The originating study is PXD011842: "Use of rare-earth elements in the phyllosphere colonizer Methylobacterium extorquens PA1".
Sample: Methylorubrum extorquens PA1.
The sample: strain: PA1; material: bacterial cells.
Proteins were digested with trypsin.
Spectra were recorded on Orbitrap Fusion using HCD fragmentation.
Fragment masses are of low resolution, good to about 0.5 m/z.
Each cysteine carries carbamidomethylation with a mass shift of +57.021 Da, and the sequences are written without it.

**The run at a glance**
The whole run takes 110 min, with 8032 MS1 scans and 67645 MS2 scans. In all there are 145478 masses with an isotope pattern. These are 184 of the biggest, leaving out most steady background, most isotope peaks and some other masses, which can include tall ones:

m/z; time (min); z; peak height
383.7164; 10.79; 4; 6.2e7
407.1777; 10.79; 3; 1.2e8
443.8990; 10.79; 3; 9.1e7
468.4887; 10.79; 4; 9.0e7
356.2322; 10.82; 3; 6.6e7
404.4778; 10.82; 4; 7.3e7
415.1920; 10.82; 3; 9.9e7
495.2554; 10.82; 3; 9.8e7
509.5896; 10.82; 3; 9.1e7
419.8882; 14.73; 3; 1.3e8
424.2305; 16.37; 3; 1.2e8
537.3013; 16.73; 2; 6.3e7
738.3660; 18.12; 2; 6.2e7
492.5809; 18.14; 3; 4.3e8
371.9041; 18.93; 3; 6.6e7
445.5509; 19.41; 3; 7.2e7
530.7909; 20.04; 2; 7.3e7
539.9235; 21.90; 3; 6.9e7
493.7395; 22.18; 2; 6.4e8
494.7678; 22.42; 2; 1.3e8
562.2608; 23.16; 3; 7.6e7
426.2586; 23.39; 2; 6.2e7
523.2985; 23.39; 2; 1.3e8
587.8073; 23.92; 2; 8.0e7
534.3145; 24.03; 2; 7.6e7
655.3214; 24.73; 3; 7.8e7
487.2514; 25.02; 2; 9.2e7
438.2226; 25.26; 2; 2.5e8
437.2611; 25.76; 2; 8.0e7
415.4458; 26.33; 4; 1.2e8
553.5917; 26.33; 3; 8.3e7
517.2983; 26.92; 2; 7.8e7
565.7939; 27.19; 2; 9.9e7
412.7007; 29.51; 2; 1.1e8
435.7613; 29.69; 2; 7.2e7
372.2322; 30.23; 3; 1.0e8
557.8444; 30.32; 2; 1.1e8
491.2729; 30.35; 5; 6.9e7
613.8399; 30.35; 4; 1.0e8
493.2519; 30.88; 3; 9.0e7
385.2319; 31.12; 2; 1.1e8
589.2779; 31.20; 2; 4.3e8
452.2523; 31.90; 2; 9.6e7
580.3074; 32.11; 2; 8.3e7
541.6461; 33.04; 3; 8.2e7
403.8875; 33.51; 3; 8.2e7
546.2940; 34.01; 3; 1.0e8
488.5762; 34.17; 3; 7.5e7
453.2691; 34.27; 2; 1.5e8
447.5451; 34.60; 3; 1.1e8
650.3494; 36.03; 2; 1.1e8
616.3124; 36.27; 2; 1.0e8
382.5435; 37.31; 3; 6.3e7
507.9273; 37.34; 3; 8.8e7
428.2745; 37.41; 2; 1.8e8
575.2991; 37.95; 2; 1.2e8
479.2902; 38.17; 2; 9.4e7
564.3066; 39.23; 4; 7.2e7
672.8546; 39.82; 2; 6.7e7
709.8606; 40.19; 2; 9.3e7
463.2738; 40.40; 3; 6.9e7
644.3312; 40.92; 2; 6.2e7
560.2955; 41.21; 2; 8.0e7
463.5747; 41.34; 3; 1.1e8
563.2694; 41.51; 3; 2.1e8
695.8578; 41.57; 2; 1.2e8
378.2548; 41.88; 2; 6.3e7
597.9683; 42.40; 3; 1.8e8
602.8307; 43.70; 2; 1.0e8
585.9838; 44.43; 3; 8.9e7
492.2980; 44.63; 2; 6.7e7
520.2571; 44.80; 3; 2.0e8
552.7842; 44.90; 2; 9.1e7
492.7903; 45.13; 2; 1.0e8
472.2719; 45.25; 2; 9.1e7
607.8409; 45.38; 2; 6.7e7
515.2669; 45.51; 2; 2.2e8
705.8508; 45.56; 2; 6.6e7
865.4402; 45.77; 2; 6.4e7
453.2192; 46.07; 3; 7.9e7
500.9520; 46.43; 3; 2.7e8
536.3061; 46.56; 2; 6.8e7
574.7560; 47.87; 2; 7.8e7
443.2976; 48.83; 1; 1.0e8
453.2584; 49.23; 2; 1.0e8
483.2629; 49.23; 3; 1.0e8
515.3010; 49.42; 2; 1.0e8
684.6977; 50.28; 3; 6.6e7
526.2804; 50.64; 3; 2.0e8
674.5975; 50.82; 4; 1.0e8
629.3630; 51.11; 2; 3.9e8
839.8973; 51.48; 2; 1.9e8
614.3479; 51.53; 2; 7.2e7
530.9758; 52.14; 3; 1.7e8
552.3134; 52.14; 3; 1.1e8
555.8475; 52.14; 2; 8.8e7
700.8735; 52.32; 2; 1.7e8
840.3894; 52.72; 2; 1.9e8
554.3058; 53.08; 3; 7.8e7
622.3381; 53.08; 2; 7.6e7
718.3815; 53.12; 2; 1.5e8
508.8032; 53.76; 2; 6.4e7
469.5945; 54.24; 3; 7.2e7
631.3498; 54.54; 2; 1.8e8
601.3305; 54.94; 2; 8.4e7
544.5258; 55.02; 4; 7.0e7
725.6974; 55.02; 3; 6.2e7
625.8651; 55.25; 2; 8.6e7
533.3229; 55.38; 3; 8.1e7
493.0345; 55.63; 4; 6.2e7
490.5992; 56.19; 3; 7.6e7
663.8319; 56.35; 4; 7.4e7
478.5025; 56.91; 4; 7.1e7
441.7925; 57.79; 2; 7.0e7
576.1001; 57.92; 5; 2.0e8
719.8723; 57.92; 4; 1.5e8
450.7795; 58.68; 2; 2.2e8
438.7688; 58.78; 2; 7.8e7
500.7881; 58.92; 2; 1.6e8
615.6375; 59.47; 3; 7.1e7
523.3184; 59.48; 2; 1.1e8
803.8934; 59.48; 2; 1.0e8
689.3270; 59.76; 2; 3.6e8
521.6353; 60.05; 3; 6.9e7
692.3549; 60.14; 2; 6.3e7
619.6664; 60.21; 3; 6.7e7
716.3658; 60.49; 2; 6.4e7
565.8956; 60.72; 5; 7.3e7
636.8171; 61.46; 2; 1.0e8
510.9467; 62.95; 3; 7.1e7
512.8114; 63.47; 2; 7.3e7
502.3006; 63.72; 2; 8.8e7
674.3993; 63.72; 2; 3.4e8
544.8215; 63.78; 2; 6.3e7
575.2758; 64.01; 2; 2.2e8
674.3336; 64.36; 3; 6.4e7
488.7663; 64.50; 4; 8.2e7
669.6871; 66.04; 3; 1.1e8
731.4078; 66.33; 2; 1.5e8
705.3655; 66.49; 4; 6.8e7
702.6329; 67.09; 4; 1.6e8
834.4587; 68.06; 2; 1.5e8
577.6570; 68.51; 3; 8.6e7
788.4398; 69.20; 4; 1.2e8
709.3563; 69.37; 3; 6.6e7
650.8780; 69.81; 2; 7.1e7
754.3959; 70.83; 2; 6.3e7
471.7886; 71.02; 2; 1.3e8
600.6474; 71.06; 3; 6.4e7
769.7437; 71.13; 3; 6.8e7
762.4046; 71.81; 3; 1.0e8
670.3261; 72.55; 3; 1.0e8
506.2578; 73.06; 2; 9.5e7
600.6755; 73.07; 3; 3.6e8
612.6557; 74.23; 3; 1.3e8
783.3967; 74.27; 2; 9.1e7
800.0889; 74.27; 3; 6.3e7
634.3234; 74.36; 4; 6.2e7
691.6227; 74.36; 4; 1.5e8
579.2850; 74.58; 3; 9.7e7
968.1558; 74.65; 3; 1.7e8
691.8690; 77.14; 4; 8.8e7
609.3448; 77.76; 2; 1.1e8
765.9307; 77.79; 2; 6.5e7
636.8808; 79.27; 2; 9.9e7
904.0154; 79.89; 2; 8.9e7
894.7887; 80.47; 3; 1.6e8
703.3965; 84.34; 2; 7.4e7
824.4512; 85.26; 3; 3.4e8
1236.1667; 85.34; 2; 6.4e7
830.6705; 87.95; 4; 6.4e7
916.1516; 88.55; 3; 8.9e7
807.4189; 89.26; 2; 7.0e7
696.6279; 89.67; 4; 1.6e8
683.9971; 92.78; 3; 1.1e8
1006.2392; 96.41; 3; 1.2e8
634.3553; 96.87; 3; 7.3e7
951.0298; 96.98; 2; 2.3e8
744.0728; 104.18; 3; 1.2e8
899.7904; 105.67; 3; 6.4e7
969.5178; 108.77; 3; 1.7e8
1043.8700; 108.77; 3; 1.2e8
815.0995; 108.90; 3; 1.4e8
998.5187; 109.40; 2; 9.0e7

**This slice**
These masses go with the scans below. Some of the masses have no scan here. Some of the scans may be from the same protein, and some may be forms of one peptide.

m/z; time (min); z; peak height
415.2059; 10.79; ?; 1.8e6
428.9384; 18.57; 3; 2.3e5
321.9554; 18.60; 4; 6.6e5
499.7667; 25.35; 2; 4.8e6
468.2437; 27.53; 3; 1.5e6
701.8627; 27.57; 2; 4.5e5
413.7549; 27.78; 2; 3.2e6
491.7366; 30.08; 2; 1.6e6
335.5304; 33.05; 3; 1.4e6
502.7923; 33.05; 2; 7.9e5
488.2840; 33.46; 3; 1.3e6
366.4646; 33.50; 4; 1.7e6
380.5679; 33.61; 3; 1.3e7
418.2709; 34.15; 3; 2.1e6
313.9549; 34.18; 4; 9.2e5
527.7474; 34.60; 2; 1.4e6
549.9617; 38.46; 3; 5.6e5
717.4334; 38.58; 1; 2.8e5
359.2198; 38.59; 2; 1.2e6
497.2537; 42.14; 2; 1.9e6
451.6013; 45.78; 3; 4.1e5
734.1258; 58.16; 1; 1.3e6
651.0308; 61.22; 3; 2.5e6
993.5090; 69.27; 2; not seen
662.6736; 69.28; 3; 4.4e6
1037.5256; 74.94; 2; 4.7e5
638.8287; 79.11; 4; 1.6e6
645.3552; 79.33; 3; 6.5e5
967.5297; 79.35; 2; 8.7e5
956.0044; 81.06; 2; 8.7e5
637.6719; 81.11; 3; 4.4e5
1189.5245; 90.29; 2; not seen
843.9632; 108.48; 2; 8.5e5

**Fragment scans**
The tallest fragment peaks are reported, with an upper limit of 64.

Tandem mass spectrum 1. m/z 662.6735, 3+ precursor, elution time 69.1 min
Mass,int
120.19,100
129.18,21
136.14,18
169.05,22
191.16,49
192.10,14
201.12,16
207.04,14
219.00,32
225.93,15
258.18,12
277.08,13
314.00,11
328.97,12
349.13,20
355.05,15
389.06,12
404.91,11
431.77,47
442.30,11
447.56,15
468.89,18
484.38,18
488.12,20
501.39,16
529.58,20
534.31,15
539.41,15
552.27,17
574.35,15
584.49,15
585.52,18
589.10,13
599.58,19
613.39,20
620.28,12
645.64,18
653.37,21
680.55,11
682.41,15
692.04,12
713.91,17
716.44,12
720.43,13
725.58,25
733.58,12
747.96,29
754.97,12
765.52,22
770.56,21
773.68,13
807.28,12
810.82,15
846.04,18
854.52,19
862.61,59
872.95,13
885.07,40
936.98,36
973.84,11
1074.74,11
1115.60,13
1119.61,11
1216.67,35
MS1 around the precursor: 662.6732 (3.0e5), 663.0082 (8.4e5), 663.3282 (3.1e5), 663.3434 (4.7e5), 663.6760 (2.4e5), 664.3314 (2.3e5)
Matched peaks:
ion	m/z
immonium F	120.19
y1-18	129.18
a2	191.16
b2-18	201.12
b2	219.00
y4^2+	225.93
y3	349.13
y8^2+	431.77
y5-17	534.31
y13^2+	682.41
y7	765.52
b6	770.56
b16-18^2+	846.04
y8	862.61
y11	1119.61
y12	1216.67
Possible peptides:
  FAFEKFPGAEPTLTTAMK	secure
Source protein: Carbamoyl phosphate synthase large chain (carB, A0AAX3WIG1, Methylorubrum extorquens)

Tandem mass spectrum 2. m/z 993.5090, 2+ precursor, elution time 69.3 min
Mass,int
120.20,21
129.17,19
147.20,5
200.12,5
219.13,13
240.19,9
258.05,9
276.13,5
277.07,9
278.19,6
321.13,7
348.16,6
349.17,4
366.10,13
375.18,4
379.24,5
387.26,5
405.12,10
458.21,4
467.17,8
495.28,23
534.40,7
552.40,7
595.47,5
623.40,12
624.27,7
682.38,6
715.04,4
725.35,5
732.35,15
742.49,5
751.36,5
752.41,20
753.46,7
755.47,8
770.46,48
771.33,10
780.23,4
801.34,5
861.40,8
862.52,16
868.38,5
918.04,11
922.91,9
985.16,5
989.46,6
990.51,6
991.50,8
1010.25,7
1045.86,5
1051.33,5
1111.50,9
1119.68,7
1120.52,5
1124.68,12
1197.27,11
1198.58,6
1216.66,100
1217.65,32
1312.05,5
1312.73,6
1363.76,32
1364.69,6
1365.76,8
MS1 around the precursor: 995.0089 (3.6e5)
Same neutral mass as scan 1, in a different charge state and at about the same time. Shared peaks include that scan's b2, b6, y8, y11, y12 and y13^2+.
Matched peaks:
ion	m/z
y1-18	129.17
y1	147.20
b2	219.13
y2	278.19
b3-18	348.16
b3	366.10
a4	467.17
b4	495.28
y5-17	534.40
a5	595.47
b5	623.40
y13^2+	682.38
a6	742.49
b6-18	752.41
b6	770.46
b6 isotope	771.33
y8	862.52
y9	991.50
y11	1119.68
y11 isotope	1120.52
b10	1124.68
y12-18	1198.58
y12	1216.66
y12 isotope	1217.65
y13	1363.76
y13 isotope	1364.69
Possible peptides:
  FAFEKFPGAEPTLTTAMK	secure
Source protein: Carbamoyl phosphate synthase large chain (carB, A0AAX3WIG1, Methylorubrum extorquens)

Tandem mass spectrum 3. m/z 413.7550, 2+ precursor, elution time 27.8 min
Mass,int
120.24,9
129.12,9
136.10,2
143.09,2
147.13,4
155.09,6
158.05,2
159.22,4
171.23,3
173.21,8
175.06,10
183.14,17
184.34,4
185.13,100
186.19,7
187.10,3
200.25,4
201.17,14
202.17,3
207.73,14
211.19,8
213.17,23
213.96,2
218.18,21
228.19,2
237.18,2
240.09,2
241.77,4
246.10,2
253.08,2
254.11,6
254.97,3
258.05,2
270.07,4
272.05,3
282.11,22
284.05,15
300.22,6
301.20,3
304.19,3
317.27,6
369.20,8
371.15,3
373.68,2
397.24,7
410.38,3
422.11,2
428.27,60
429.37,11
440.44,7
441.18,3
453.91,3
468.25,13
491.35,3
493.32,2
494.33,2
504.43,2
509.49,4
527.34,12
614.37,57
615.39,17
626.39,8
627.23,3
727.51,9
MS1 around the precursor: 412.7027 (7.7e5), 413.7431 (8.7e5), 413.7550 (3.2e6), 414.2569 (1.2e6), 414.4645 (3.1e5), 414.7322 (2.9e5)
Matched peaks:
ion	m/z
y1-18	129.12
y1	147.13
a2	185.13
y2-17	201.17
b2	213.17
y2	218.18
y4	428.27
y4 isotope	429.37
y6	614.37
y6 isotope	615.39
y7	727.51
Possible peptides:
  VIGEPIAK	secure
Source protein: Carbamoyl phosphate synthase large chain (carB, A0AAX3WIG1, Methylorubrum extorquens)

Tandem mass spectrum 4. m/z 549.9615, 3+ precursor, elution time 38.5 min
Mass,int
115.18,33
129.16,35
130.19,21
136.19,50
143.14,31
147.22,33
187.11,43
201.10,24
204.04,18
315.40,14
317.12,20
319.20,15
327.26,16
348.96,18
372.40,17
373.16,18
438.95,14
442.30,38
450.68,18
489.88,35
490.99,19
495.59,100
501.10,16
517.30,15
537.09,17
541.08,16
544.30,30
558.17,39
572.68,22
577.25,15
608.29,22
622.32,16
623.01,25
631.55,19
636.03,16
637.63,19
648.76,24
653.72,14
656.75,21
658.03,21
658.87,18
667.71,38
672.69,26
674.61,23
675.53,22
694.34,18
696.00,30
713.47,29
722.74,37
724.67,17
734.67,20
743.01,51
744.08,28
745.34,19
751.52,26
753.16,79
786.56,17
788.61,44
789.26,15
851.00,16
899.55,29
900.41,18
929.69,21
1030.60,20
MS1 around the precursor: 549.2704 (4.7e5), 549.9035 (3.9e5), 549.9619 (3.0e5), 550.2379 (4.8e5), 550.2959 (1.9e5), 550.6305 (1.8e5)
Matched peaks:
ion	m/z
y2	204.04
y3	317.12
y7^2+	372.40
b4	489.88
y14^3+	495.59
y12^2+	637.63
y13^2+	694.34
b13^2+	722.74
y14^2+	743.01
b14^2+	751.52
Possible peptides:
  YPNDKTGQINTVLGK	secure
Source protein: Carbamoyl phosphate synthase large chain (carB, A0AAX3WIG1, Methylorubrum extorquens)

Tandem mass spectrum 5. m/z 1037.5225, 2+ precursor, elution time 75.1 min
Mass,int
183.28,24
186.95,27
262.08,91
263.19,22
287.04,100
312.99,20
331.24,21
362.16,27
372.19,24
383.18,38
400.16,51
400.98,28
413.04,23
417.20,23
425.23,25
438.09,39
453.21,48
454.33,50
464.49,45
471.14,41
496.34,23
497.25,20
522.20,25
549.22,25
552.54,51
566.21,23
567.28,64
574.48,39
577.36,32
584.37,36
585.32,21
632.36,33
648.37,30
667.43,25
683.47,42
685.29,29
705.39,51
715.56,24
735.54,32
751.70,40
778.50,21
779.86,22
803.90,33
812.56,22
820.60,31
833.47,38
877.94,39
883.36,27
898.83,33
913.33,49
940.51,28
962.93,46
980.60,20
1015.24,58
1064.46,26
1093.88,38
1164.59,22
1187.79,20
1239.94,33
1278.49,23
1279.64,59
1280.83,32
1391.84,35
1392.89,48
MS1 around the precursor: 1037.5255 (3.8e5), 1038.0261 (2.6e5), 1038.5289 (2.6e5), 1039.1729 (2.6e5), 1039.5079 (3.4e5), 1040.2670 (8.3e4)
Matched peaks:
ion	m/z
y2	262.08
b3	287.04
a4	372.19
b4-17	383.18
b4	400.16
b5-18	453.21
b5-17	454.33
y4	464.49
b5	471.14
b6-18	566.21
b6-17	567.28
y5	577.36
b6	584.37
y6	648.37
b7	683.47
y7	705.39
b8-18	778.50
y9	833.47
y20^2+	980.60
y12	1164.59
y13	1278.49
y14	1391.84
Possible peptides:
  NGDIALVINTTEGAGALSDSR	secure
Source protein: Carbamoyl phosphate synthase large chain (carB, A0AAX3WIG1, Methylorubrum extorquens)

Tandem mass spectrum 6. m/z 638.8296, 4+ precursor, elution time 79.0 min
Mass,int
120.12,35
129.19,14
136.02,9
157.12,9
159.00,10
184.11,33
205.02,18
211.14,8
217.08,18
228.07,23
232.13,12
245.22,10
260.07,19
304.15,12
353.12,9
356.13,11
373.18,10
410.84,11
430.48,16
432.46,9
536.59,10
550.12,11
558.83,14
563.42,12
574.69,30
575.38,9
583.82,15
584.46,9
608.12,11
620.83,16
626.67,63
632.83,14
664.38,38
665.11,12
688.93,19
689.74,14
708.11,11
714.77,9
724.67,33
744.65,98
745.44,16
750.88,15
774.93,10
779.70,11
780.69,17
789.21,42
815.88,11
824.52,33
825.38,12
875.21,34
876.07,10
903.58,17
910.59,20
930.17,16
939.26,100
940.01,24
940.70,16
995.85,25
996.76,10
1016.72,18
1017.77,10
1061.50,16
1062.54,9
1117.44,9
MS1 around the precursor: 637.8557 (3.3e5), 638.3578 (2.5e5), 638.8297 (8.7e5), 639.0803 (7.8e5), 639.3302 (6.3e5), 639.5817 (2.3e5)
Matched peaks:
ion	m/z
immonium F	120.12
y1-18	157.12
b2	205.02
b3	304.15
y6^2+	410.84
y14^3+	550.12
b5	563.42
y9^2+	574.69
y15^3+	583.82
y17^3+	626.67
y18^3+	664.38
y11^2+	688.93
y12^2+	724.67
b21^3+	744.65
y13^2+	789.21
y14^2+	824.52
y15^2+	875.21
y16^2+	910.59
y17^2+	939.26
y18^2+	995.85
y19^2+	1061.50
Possible peptides:
  FGVQMIGATAEAIDKAEDRNLFR	secure
Source protein: Carbamoyl phosphate synthase large chain (carB, A0AAX3WIG1, Methylorubrum extorquens)

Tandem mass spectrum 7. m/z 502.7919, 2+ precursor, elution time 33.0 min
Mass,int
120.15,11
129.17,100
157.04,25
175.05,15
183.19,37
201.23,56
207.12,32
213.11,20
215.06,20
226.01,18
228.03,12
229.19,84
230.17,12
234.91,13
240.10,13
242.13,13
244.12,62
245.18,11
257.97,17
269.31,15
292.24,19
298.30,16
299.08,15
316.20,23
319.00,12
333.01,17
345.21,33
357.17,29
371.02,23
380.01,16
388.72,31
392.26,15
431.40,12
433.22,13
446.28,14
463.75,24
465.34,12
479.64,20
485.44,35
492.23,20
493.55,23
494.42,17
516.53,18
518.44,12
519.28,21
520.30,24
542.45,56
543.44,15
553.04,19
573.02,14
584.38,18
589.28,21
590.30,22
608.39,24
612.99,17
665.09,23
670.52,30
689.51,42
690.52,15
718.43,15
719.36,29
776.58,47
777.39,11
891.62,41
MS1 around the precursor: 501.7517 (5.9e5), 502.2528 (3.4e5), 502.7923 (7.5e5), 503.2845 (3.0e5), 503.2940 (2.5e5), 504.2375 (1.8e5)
Matched peaks:
ion	m/z
immonium F	120.15
y1-18	129.17
a2	201.23
b2	229.19
y2	244.12
b3-18	298.30
b3	316.20
y6^2+	345.21
y7^2+	388.72
y8^2+ or b4-17	446.28
y4	485.44
b5	520.30
y5	542.45
y5 isotope	543.44
y6	689.51
y6 isotope	690.52
y7	776.58
y7 isotope	777.39
y8	891.62
Possible peptides:
  LDSFGLKPK	secure
Source protein: Carbamoyl phosphate synthase large chain (carB, A0AAX3WIG1, Methylorubrum extorquens)

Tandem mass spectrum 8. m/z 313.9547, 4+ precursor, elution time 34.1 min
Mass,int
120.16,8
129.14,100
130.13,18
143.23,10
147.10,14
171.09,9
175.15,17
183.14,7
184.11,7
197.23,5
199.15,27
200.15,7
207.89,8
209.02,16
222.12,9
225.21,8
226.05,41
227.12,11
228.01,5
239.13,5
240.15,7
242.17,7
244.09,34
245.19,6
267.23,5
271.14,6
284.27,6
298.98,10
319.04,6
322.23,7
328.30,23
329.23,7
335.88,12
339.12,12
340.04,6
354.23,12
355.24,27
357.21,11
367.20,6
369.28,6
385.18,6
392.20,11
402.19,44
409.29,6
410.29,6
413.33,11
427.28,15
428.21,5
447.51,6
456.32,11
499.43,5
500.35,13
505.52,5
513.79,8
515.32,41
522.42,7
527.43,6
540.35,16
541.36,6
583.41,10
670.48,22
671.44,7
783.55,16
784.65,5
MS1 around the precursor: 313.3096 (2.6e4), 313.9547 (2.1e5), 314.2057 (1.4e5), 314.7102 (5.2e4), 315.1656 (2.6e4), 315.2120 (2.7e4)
Matched peaks:
ion	m/z
y1-18	129.14
y1	147.10
a2	199.15
y2	244.09
y6^2+	335.88
y3-18	354.23
y3-17	355.24
y7^2+	392.20
y8^2+	456.32
y4	500.35
y9^2+	513.79
b5	583.41
y6	670.48
y6 isotope	671.44
y7	783.55
y7 isotope	784.65
Possible peptides:
  LLDKLGLKQPK	secure
Source protein: Carbamoyl phosphate synthase large chain (carB, A0AAX3WIG1, Methylorubrum extorquens)

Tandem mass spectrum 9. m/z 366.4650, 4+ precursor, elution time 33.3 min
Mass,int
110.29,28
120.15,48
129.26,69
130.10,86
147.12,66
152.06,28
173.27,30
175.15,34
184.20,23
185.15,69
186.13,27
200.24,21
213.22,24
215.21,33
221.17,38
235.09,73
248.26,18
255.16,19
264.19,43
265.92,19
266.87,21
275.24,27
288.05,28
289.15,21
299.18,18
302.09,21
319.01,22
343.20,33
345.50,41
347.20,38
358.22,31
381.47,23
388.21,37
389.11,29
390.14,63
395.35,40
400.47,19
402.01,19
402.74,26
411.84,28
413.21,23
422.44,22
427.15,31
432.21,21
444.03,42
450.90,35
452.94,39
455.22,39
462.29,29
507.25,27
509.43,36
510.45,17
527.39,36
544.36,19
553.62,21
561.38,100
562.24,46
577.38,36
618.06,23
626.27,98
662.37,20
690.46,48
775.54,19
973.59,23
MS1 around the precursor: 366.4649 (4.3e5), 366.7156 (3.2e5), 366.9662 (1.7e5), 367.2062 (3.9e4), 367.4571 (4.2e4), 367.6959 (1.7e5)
Matched peaks:
ion	m/z
immonium H	110.29
y1	147.12
a2	185.15
b2	213.22
b7^3+	264.19
y3	347.20
b7^2+	395.35
b11^3+	402.01
y8^2+ or y12^3+	455.22
y4	462.29
y5-17	544.36
y5 or y10^2+	561.38
y11^2+	626.27
Possible peptides:
  VLEGRPHIVDSIK	secure
Source protein: Carbamoyl phosphate synthase large chain (carB, A0AAX3WIG1, Methylorubrum extorquens)

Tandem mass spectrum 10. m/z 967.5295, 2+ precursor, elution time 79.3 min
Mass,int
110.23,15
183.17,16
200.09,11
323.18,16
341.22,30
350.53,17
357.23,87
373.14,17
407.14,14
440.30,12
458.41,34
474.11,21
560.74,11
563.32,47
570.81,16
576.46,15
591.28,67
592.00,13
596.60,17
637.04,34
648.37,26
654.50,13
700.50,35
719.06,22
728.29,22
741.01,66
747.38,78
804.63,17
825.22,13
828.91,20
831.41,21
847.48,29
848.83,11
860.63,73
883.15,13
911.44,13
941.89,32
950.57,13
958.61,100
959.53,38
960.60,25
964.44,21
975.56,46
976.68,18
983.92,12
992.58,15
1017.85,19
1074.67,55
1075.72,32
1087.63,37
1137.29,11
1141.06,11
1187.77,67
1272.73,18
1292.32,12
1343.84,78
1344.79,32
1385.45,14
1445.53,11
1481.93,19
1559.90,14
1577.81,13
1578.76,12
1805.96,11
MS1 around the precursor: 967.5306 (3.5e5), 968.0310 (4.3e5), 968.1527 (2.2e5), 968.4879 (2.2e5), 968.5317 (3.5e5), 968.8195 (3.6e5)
Matched peaks:
ion	m/z
immonium H	110.23
b2	183.17
b4-18	323.18
b4	341.22
y3	357.23
y4-18	440.30
y4	458.41
a6	563.32
b6	591.28
b7	648.37
y7	700.50
y14^2+	741.01
b8	747.38
y8	847.48
b9	860.63
parent-18^2+	958.61
y9	975.56
y9 isotope	976.68
y10	1074.67
y10 isotope	1075.72
b11	1087.63
y11	1187.77
y13	1343.84
y13 isotope	1344.79
b16-18	1559.90
b16	1577.81
b16 isotope	1578.76
y18-17	1805.96
Possible peptides:
  (-17.03)-QAGTLHGVIVQFGGQTPLK	secure
Source protein: Carbamoyl phosphate synthase large chain (carB, A0AAX3WIG1, Methylorubrum extorquens)

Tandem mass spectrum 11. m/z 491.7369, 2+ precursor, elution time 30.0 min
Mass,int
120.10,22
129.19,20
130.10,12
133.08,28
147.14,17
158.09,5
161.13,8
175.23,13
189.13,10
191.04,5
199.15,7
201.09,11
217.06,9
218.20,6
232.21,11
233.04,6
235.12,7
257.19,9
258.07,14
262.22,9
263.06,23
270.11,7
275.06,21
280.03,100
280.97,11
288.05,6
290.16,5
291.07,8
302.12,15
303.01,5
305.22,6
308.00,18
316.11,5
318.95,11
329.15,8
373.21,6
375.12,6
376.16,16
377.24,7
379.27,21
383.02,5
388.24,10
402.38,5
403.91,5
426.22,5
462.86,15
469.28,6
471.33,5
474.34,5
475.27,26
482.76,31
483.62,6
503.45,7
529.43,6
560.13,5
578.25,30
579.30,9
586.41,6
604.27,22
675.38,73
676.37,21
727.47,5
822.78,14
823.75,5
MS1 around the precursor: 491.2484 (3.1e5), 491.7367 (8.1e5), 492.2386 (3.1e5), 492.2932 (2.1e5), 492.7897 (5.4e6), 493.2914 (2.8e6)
Matched peaks:
ion	m/z
immonium F	120.10
y1-18	129.19
a1	133.08
y1	147.14
y2-18	257.19
y2-17	258.07
y2	275.06
a2	280.03
b2-18	290.16
b2	308.00
b3	379.27
y3	388.24
y4	475.27
parent-18^2+	482.76
y5-18	586.41
y5	604.27
y6	675.38
y6 isotope	676.37
Possible peptides:
  CFAESLQK	secure
Source protein: Carbamoyl phosphate synthase large chain (carB, A0AAX3WIG1, Methylorubrum extorquens)

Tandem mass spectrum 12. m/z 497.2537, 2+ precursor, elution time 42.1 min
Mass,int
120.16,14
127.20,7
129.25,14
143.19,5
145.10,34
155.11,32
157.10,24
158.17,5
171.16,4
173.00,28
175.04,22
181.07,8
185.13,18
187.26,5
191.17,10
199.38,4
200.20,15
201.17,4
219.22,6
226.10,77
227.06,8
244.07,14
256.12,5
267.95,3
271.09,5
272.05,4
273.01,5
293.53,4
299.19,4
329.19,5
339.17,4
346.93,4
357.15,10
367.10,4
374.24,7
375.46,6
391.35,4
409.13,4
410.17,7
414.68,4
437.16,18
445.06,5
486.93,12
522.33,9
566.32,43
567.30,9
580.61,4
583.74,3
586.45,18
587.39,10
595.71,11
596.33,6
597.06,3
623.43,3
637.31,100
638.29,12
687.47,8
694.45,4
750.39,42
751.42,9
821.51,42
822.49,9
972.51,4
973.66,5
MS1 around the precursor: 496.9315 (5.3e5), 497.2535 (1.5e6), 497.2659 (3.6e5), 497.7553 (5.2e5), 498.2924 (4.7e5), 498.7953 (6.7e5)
Matched peaks:
ion	m/z
immonium F	120.16
a2	145.10
b2-18	155.11
y1-18	157.10
b2	173.00
y1	175.04
b3-18	226.10
b3	244.07
y2-17	273.01
a4	329.19
b4-18	339.17
b4	357.15
b5-18	410.17
y3	437.16
y4	566.32
y4 isotope	567.30
y5	637.31
y5 isotope	638.29
y6	750.39
y6 isotope	751.42
y7	821.51
y7 isotope	822.49
Possible peptides:
  ATALAEFDR	secure
Source protein: Carbamoyl phosphate synthase large chain (carB, A0AAX3WIG1, Methylorubrum extorquens)

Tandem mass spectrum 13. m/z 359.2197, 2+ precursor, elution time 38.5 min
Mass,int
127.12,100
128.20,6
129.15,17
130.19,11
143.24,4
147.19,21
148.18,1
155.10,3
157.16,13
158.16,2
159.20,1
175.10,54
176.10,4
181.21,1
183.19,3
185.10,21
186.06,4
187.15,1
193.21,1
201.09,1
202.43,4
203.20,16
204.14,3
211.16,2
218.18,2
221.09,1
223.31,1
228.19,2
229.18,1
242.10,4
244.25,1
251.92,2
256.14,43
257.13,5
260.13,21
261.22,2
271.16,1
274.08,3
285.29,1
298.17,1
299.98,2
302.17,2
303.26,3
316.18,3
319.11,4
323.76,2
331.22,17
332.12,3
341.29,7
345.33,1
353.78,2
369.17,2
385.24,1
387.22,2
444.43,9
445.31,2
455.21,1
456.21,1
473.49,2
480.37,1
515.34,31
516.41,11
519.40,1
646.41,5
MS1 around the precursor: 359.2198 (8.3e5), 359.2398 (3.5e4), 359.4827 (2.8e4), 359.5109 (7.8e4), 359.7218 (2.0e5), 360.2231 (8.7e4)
Matched peaks:
ion	m/z
y1-18	129.15
y1	147.19
a2	175.10
b2-18	185.10
b2	203.20
y2-18	242.10
b3-18	256.14
y2	260.13
b3	274.08
y3	331.22
b4-18	369.17
b4	387.22
y4	444.43
y4 isotope	445.31
y5	515.34
y5 isotope	516.41
y6	646.41
Possible peptides:
  AMALALK	secure
Source protein: Carbamoyl phosphate synthase large chain (carB, A0AAX3WIG1, Methylorubrum extorquens)

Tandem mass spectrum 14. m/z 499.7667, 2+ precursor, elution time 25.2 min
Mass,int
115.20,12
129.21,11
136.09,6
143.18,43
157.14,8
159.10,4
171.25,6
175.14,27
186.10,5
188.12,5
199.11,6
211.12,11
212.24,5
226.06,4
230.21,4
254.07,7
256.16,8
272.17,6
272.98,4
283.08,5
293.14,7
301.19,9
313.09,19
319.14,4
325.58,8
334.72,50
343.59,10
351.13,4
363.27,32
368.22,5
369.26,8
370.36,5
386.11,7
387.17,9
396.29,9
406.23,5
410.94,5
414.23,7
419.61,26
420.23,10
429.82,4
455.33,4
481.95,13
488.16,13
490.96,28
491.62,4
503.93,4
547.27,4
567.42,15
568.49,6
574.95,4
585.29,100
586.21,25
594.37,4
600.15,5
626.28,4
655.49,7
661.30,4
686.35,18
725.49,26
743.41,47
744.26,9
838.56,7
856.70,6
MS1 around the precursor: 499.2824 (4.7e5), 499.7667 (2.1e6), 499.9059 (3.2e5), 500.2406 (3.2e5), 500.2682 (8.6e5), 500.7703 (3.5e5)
Matched peaks:
ion	m/z
a2	115.20
b2	143.18
y1-18	157.14
y1	175.14
b3	256.16
y2-18	272.17
y5^2+	293.14
b4	313.09
y6-18^2+	334.72
y6^2+	343.59
y7-18^2+	363.27
y3-18	369.26
y3	387.17
b5-18	396.29
b5	414.23
y4	488.16
parent-18^2+	490.96
y5	585.29
y5 isotope	586.21
b7-18	594.37
y6	686.35
y7	743.41
y7 isotope	744.26
Possible peptides:
  AALGTPTPDR	secure
Source protein: Carbamoyl phosphate synthase large chain (carB, A0AAX3WIG1, Methylorubrum extorquens)

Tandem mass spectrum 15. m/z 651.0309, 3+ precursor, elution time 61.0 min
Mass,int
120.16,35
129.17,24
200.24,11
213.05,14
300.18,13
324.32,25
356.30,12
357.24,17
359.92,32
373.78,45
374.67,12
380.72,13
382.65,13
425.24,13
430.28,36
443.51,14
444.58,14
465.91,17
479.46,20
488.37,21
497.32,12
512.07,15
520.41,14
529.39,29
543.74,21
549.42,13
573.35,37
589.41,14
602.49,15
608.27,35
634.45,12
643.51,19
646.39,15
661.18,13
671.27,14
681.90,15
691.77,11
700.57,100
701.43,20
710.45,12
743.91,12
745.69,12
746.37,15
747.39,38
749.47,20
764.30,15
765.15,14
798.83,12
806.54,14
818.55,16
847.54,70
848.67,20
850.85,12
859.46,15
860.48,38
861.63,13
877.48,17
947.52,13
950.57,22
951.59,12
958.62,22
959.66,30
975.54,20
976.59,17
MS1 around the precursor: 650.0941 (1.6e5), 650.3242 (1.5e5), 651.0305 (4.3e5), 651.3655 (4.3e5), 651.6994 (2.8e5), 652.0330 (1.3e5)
Relative to scan 10, this peptide measures about 17.03 Da heavier. The peaks in common include that scan's y3, y7, y8 and y9. Moved by the same mass: scan 10's b2 to 200.24, b6 to 608.27, b8 to 764.30, b9 to 877.48.
Matched peaks:
ion	m/z
immonium F	120.16
y1-18 or b3^2+	129.17
b2	200.24
y3	357.24
b9-18^2+	430.28
y9^2+	488.37
b6	608.27
y6	643.51
y7	700.57
y7 isotope	701.43
b8-18	746.37
b15^2+	747.39
b8	764.30
y8	847.54
y8 isotope	848.67
b9	877.48
y9	975.54
Possible peptides:
  QAGTLHGVIVQFGGQTPLK	secure
Source protein: Carbamoyl phosphate synthase large chain (carB, A0AAX3WIG1, Methylorubrum extorquens)

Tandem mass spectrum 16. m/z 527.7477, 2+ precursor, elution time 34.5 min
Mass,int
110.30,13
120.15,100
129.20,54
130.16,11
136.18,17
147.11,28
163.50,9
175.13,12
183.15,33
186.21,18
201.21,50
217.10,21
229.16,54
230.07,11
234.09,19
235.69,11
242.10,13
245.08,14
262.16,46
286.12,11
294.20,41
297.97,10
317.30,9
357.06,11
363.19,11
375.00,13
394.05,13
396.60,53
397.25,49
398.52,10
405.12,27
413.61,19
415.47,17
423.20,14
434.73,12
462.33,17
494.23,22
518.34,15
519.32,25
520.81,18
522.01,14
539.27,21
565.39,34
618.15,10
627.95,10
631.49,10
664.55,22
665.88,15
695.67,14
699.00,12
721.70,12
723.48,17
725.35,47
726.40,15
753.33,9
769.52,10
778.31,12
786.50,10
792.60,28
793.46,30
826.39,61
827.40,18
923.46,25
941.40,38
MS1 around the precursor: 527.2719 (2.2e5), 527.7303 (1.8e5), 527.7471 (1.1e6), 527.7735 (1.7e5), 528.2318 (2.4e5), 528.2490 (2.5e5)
Matched peaks:
ion	m/z
immonium F	120.15
y1-18	129.20
y1	147.11
a2	201.21
b2	229.16
y2	294.20
y6^2+	363.19
y3	423.20
y4	494.23
y5	565.39
y6	725.35
y6 isotope	726.40
y7	826.39
y7 isotope	827.40
y8	941.40
Possible peptides:
  IDTCAAEFK	secure
Source protein: Carbamoyl phosphate synthase large chain (carB, A0AAX3WIG1, Methylorubrum extorquens)

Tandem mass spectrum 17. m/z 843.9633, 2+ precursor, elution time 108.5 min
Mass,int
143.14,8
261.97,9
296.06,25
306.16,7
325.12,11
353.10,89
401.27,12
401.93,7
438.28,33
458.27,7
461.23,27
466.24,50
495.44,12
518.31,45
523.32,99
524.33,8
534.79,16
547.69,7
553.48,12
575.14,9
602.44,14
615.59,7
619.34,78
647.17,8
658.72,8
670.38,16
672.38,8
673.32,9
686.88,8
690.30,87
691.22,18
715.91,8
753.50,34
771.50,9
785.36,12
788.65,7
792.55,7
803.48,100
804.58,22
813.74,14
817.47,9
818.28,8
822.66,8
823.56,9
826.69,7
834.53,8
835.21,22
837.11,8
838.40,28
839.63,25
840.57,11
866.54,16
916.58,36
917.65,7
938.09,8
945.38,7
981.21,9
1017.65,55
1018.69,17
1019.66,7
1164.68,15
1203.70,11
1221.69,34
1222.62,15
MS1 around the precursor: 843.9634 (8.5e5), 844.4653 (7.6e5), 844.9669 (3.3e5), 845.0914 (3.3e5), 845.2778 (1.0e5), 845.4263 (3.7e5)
Matched peaks:
ion	m/z
b3	296.06
a4	325.12
b4	353.10
a5	438.28
y4	461.23
b5	466.24
y5	518.31
b6	523.32
b6 isotope	524.33
y6	619.34
b7	670.38
y7-18	672.38
y7-17	673.32
y7	690.30
y7 isotope	691.22
b8-18	753.50
b8	771.50
y8-18	785.36
y16^2+	788.65
y8	803.48
y8 isotope	804.58
parent-18^2+	835.21
b9-18	866.54
y9	916.58
y9 isotope	917.65
y10	1017.65
y10 isotope	1018.69
y11	1164.68
y12-18	1203.70
y12	1221.69
y12 isotope	1222.62
Possible peptides:
  (-17.03)-QLAGLGFTILATGGTQR	secure
Source protein: Carbamoyl phosphate synthase large chain (carB, A0AAX3WIG1, Methylorubrum extorquens)

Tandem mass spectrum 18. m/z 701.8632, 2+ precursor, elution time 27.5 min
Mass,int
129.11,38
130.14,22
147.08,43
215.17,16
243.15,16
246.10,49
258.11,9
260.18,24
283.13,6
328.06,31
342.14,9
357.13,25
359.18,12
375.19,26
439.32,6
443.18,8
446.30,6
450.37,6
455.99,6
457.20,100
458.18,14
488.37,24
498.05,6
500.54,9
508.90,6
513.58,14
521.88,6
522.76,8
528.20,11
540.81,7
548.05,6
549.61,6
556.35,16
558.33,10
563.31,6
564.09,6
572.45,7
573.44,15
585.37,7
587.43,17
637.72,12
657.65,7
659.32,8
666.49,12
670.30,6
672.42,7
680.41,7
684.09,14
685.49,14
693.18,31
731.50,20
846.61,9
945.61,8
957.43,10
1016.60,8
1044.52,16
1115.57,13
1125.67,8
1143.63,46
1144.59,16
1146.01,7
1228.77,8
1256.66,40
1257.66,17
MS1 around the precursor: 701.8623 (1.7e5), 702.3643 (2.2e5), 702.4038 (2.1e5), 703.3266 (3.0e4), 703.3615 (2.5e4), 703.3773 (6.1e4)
Matched peaks:
ion	m/z
b2	129.11
y1	147.08
y2-17	243.15
b3	258.11
y2	260.18
a4 or y3	359.18
y4	446.30
y9^2+	508.90
b10^2+	522.76
y5-17	558.33
b11^2+	572.45
y10^2+	573.44
y12^2+	666.49
b7	672.42
parent-18^2+	693.18
y6	731.50
y7	846.61
y8	945.61
b9	957.43
y9	1016.60
b10	1044.52
a11	1115.57
b11-18	1125.67
b11	1143.63
b11 isotope	1144.59
b12	1256.66
Possible peptides:
  AGEEAVDRESVLK	secure
Source protein: LON peptidase substrate-binding domain-containing protein (BK022_18675, A0A1S1P367, Methylorubrum extorquens)

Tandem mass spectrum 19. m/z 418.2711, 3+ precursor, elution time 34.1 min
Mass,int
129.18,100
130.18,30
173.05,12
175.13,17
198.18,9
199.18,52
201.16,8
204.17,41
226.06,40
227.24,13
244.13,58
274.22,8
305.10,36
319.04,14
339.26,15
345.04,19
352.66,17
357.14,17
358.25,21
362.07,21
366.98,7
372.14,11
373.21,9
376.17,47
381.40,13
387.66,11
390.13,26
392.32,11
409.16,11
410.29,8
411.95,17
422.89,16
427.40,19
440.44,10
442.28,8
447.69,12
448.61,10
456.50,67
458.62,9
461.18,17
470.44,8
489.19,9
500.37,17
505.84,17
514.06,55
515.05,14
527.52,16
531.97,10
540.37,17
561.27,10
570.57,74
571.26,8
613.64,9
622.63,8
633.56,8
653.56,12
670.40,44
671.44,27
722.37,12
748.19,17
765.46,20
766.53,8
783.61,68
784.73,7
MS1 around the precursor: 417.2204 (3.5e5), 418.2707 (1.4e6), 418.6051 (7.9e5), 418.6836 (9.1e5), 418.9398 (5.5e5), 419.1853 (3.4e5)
The same neutral mass as scan 8, in a different charge state and at about the same time. The peaks in common include that scan's y2, y4, y6, y7, y7^2+, y8^2+ and y9^2+.
Matched peaks:
ion	m/z
y1-18	129.18
a2	199.18
y2-18	226.06
y2	244.13
y3	372.14
y7^2+	392.32
y8^2+	456.50
b4	470.44
y4	500.37
y9^2+	514.06
y10^2+	570.57
y6	670.40
y7	783.61
y7 isotope	784.73
Possible peptides:
  LLDKLGLKQPK	secure
Source protein: Carbamoyl phosphate synthase large chain (carB, A0AAX3WIG1, Methylorubrum extorquens)

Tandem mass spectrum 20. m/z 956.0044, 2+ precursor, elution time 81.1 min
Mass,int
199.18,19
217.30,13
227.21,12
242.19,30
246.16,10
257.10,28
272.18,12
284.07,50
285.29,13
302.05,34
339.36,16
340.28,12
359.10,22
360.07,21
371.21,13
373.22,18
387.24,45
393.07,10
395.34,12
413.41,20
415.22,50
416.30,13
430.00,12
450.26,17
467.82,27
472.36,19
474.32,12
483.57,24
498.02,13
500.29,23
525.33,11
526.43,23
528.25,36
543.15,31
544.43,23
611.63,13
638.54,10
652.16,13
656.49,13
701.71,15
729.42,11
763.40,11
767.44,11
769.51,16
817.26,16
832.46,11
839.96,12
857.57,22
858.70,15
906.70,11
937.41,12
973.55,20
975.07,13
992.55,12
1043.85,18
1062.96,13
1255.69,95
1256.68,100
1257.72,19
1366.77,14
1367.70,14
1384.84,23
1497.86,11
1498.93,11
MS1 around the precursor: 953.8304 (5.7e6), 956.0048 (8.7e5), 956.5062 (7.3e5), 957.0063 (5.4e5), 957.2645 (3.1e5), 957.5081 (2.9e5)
Matched peaks:
ion	m/z
a2	199.18
b2	227.21
y2	272.18
b3	284.07
y3	359.10
a4	387.24
b4	415.22
b4 isotope	416.30
y4	472.36
a5	500.29
b5	528.25
b6-18	638.54
b6	656.49
y7	729.42
y9	857.57
y9 isotope	858.70
y13	1255.69
Possible peptides:
  IIGMIQPDADGAGSLLSPR	secure
Source protein: LON peptidase substrate-binding domain-containing protein (BK022_18675, A0A1S1P367, Methylorubrum extorquens)

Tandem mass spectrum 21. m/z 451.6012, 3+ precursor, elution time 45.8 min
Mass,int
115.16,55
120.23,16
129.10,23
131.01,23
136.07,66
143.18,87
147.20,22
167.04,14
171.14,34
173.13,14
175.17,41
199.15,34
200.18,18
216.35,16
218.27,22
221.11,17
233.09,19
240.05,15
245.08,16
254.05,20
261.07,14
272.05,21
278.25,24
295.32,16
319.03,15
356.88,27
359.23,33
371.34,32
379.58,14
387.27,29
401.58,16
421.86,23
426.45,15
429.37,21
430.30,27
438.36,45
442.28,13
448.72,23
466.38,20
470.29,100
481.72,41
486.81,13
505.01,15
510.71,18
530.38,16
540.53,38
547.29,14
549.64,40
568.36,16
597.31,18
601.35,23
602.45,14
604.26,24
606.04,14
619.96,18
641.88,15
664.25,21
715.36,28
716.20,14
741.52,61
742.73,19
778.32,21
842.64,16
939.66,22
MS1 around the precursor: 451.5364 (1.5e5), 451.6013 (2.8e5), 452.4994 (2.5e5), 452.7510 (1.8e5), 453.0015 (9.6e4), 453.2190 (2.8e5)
Against scan 14, this peptide measures about 354.26 Da heavier. Recurring here: that scan's b2. Moved by the same mass, divided by the ion's charge: scan 14's y3 to 741.52 (y6 here), y4 to 842.64 (y7 here), y5 to 939.66 (y8 here), y5^2+ to 470.29 (y8^2+ here).
Matched peaks:
ion	m/z
a2	115.16
b2	143.18
y1	147.20
y6^2+	371.34
y7^2+	421.86
y8^2+	470.29
b10-18^2+	481.72
b11^2+	547.29
y10^2+	549.64
y11^2+	606.04
y12^2+	641.88
y6	741.52
y7	842.64
y8	939.66
Possible peptides:
  AALGTPTPDRLLK	secure
Source protein: Carbamoyl phosphate synthase large chain (carB, A0AAX3WIG1, Methylorubrum extorquens)

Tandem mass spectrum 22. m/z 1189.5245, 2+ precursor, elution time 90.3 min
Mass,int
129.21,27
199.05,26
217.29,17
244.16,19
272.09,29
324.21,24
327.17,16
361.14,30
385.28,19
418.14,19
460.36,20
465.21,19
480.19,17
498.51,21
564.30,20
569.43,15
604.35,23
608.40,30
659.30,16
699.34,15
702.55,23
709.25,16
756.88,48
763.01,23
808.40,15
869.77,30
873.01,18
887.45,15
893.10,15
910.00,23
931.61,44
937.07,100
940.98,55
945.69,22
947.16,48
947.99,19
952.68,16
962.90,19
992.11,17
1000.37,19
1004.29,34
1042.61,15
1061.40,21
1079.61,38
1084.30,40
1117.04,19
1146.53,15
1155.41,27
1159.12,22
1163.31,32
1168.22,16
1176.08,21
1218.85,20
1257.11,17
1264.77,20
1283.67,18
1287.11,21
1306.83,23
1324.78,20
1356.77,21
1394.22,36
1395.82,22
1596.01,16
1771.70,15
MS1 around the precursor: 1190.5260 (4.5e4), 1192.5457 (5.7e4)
Matched peaks: no assignments
Possible peptides: not identified

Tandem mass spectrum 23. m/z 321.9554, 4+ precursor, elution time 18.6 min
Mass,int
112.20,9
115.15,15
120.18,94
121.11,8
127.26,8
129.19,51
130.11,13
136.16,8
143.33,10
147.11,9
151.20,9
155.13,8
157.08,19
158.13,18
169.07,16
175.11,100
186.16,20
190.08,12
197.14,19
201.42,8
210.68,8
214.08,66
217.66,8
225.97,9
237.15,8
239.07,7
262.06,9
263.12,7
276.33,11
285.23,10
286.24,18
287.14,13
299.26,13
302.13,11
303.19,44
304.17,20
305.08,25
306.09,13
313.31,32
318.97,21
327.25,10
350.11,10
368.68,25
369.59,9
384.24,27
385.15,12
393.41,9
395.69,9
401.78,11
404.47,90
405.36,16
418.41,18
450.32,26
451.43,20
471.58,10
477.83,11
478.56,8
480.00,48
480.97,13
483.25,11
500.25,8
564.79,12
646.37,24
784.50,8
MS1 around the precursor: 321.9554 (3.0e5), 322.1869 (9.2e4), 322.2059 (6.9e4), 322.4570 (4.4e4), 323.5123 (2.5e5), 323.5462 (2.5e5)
Matched peaks:
ion	m/z
immonium F	120.18
a1	129.19
y1-18	157.08
y1	175.11
a2	186.16
b2	214.08
y2-18	285.23
a3	299.26
y2	303.19
b3	327.25
b7^2+	368.68
b4	384.24
y6^2+	401.78
b8^2+	418.41
y3	450.32
y8^2+	480.00
b5	483.25
y10^2+	564.79
y5	646.37
Possible peptides:
  RGLGVRPVFKR	secure
Source protein: Carbamoyl phosphate synthase large chain (carB, A0AAX3WIG1, Methylorubrum extorquens)

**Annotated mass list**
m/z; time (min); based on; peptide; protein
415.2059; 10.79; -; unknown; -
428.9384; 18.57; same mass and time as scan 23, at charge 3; RGLGVRPVFKR; carB
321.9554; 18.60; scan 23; RGLGVRPVFKR; carB
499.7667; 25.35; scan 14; AALGTPTPDR; carB
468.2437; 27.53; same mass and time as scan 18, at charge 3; AGEEAVDRESVLK; LON peptidase substrate-binding domain-containing protein (A0A1S1P367)
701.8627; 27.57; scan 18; AGEEAVDRESVLK; LON peptidase substrate-binding domain-containing protein (A0A1S1P367)
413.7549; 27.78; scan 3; VIGEPIAK; carB
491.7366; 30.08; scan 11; CFAESLQK; carB
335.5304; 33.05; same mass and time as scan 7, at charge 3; LDSFGLKPK; carB
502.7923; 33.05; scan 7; LDSFGLKPK; carB
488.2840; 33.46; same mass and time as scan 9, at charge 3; VLEGRPHIVDSIK; carB
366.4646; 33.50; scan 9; VLEGRPHIVDSIK; carB
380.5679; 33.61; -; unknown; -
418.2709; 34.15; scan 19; LLDKLGLKQPK; carB
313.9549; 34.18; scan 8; LLDKLGLKQPK; carB
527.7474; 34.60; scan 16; IDTCAAEFK; carB
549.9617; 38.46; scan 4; YPNDKTGQINTVLGK; carB
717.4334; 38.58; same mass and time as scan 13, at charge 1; AMALALK; carB
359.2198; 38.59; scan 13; AMALALK; carB
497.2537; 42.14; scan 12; ATALAEFDR; carB
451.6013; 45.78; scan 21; AALGTPTPDRLLK; carB
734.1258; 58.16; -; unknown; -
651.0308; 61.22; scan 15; QAGTLHGVIVQFGGQTPLK; carB
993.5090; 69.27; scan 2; FAFEKFPGAEPTLTTAMK; carB
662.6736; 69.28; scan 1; FAFEKFPGAEPTLTTAMK; carB
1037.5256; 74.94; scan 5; NGDIALVINTTEGAGALSDSR; carB
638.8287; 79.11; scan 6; FGVQMIGATAEAIDKAEDRNLFR; carB
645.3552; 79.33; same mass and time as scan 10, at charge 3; (-17.03)-QAGTLHGVIVQFGGQTPLK; carB
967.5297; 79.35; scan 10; (-17.03)-QAGTLHGVIVQFGGQTPLK; carB
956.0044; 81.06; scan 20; IIGMIQPDADGAGSLLSPR; LON peptidase substrate-binding domain-containing protein (A0A1S1P367)
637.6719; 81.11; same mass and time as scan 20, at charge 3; IIGMIQPDADGAGSLLSPR; LON peptidase substrate-binding domain-containing protein (A0A1S1P367)
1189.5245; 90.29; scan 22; unknown; -
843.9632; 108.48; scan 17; (-17.03)-QLAGLGFTILATGGTQR; carB

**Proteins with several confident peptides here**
- Scans 1, 2, 3, 4, 5, 6, 7, 8, 9, 10, 11, 12, 13, 14, 15, 16, 17, 19, 21 and 23: 17 peptides of Carbamoyl phosphate synthase large chain (carB, A0AAX3WIG1, Methylorubrum extorquens). These scans cover residues 111-133, 180-188, 416-433, 444-451, 482-494, 573-592, 695-713, 745-755, 818-832, 900-906, 941-948, 959-967, 1047-1063 and 1078-1111 of its 1157 residues.
- Scans 18 and 20: 2 peptides of LON peptidase substrate-binding domain-containing protein (BK022_18675, A0A1S1P367, Methylorubrum extorquens). These scans cover residues 55-73 and 134-146 of its 222 residues.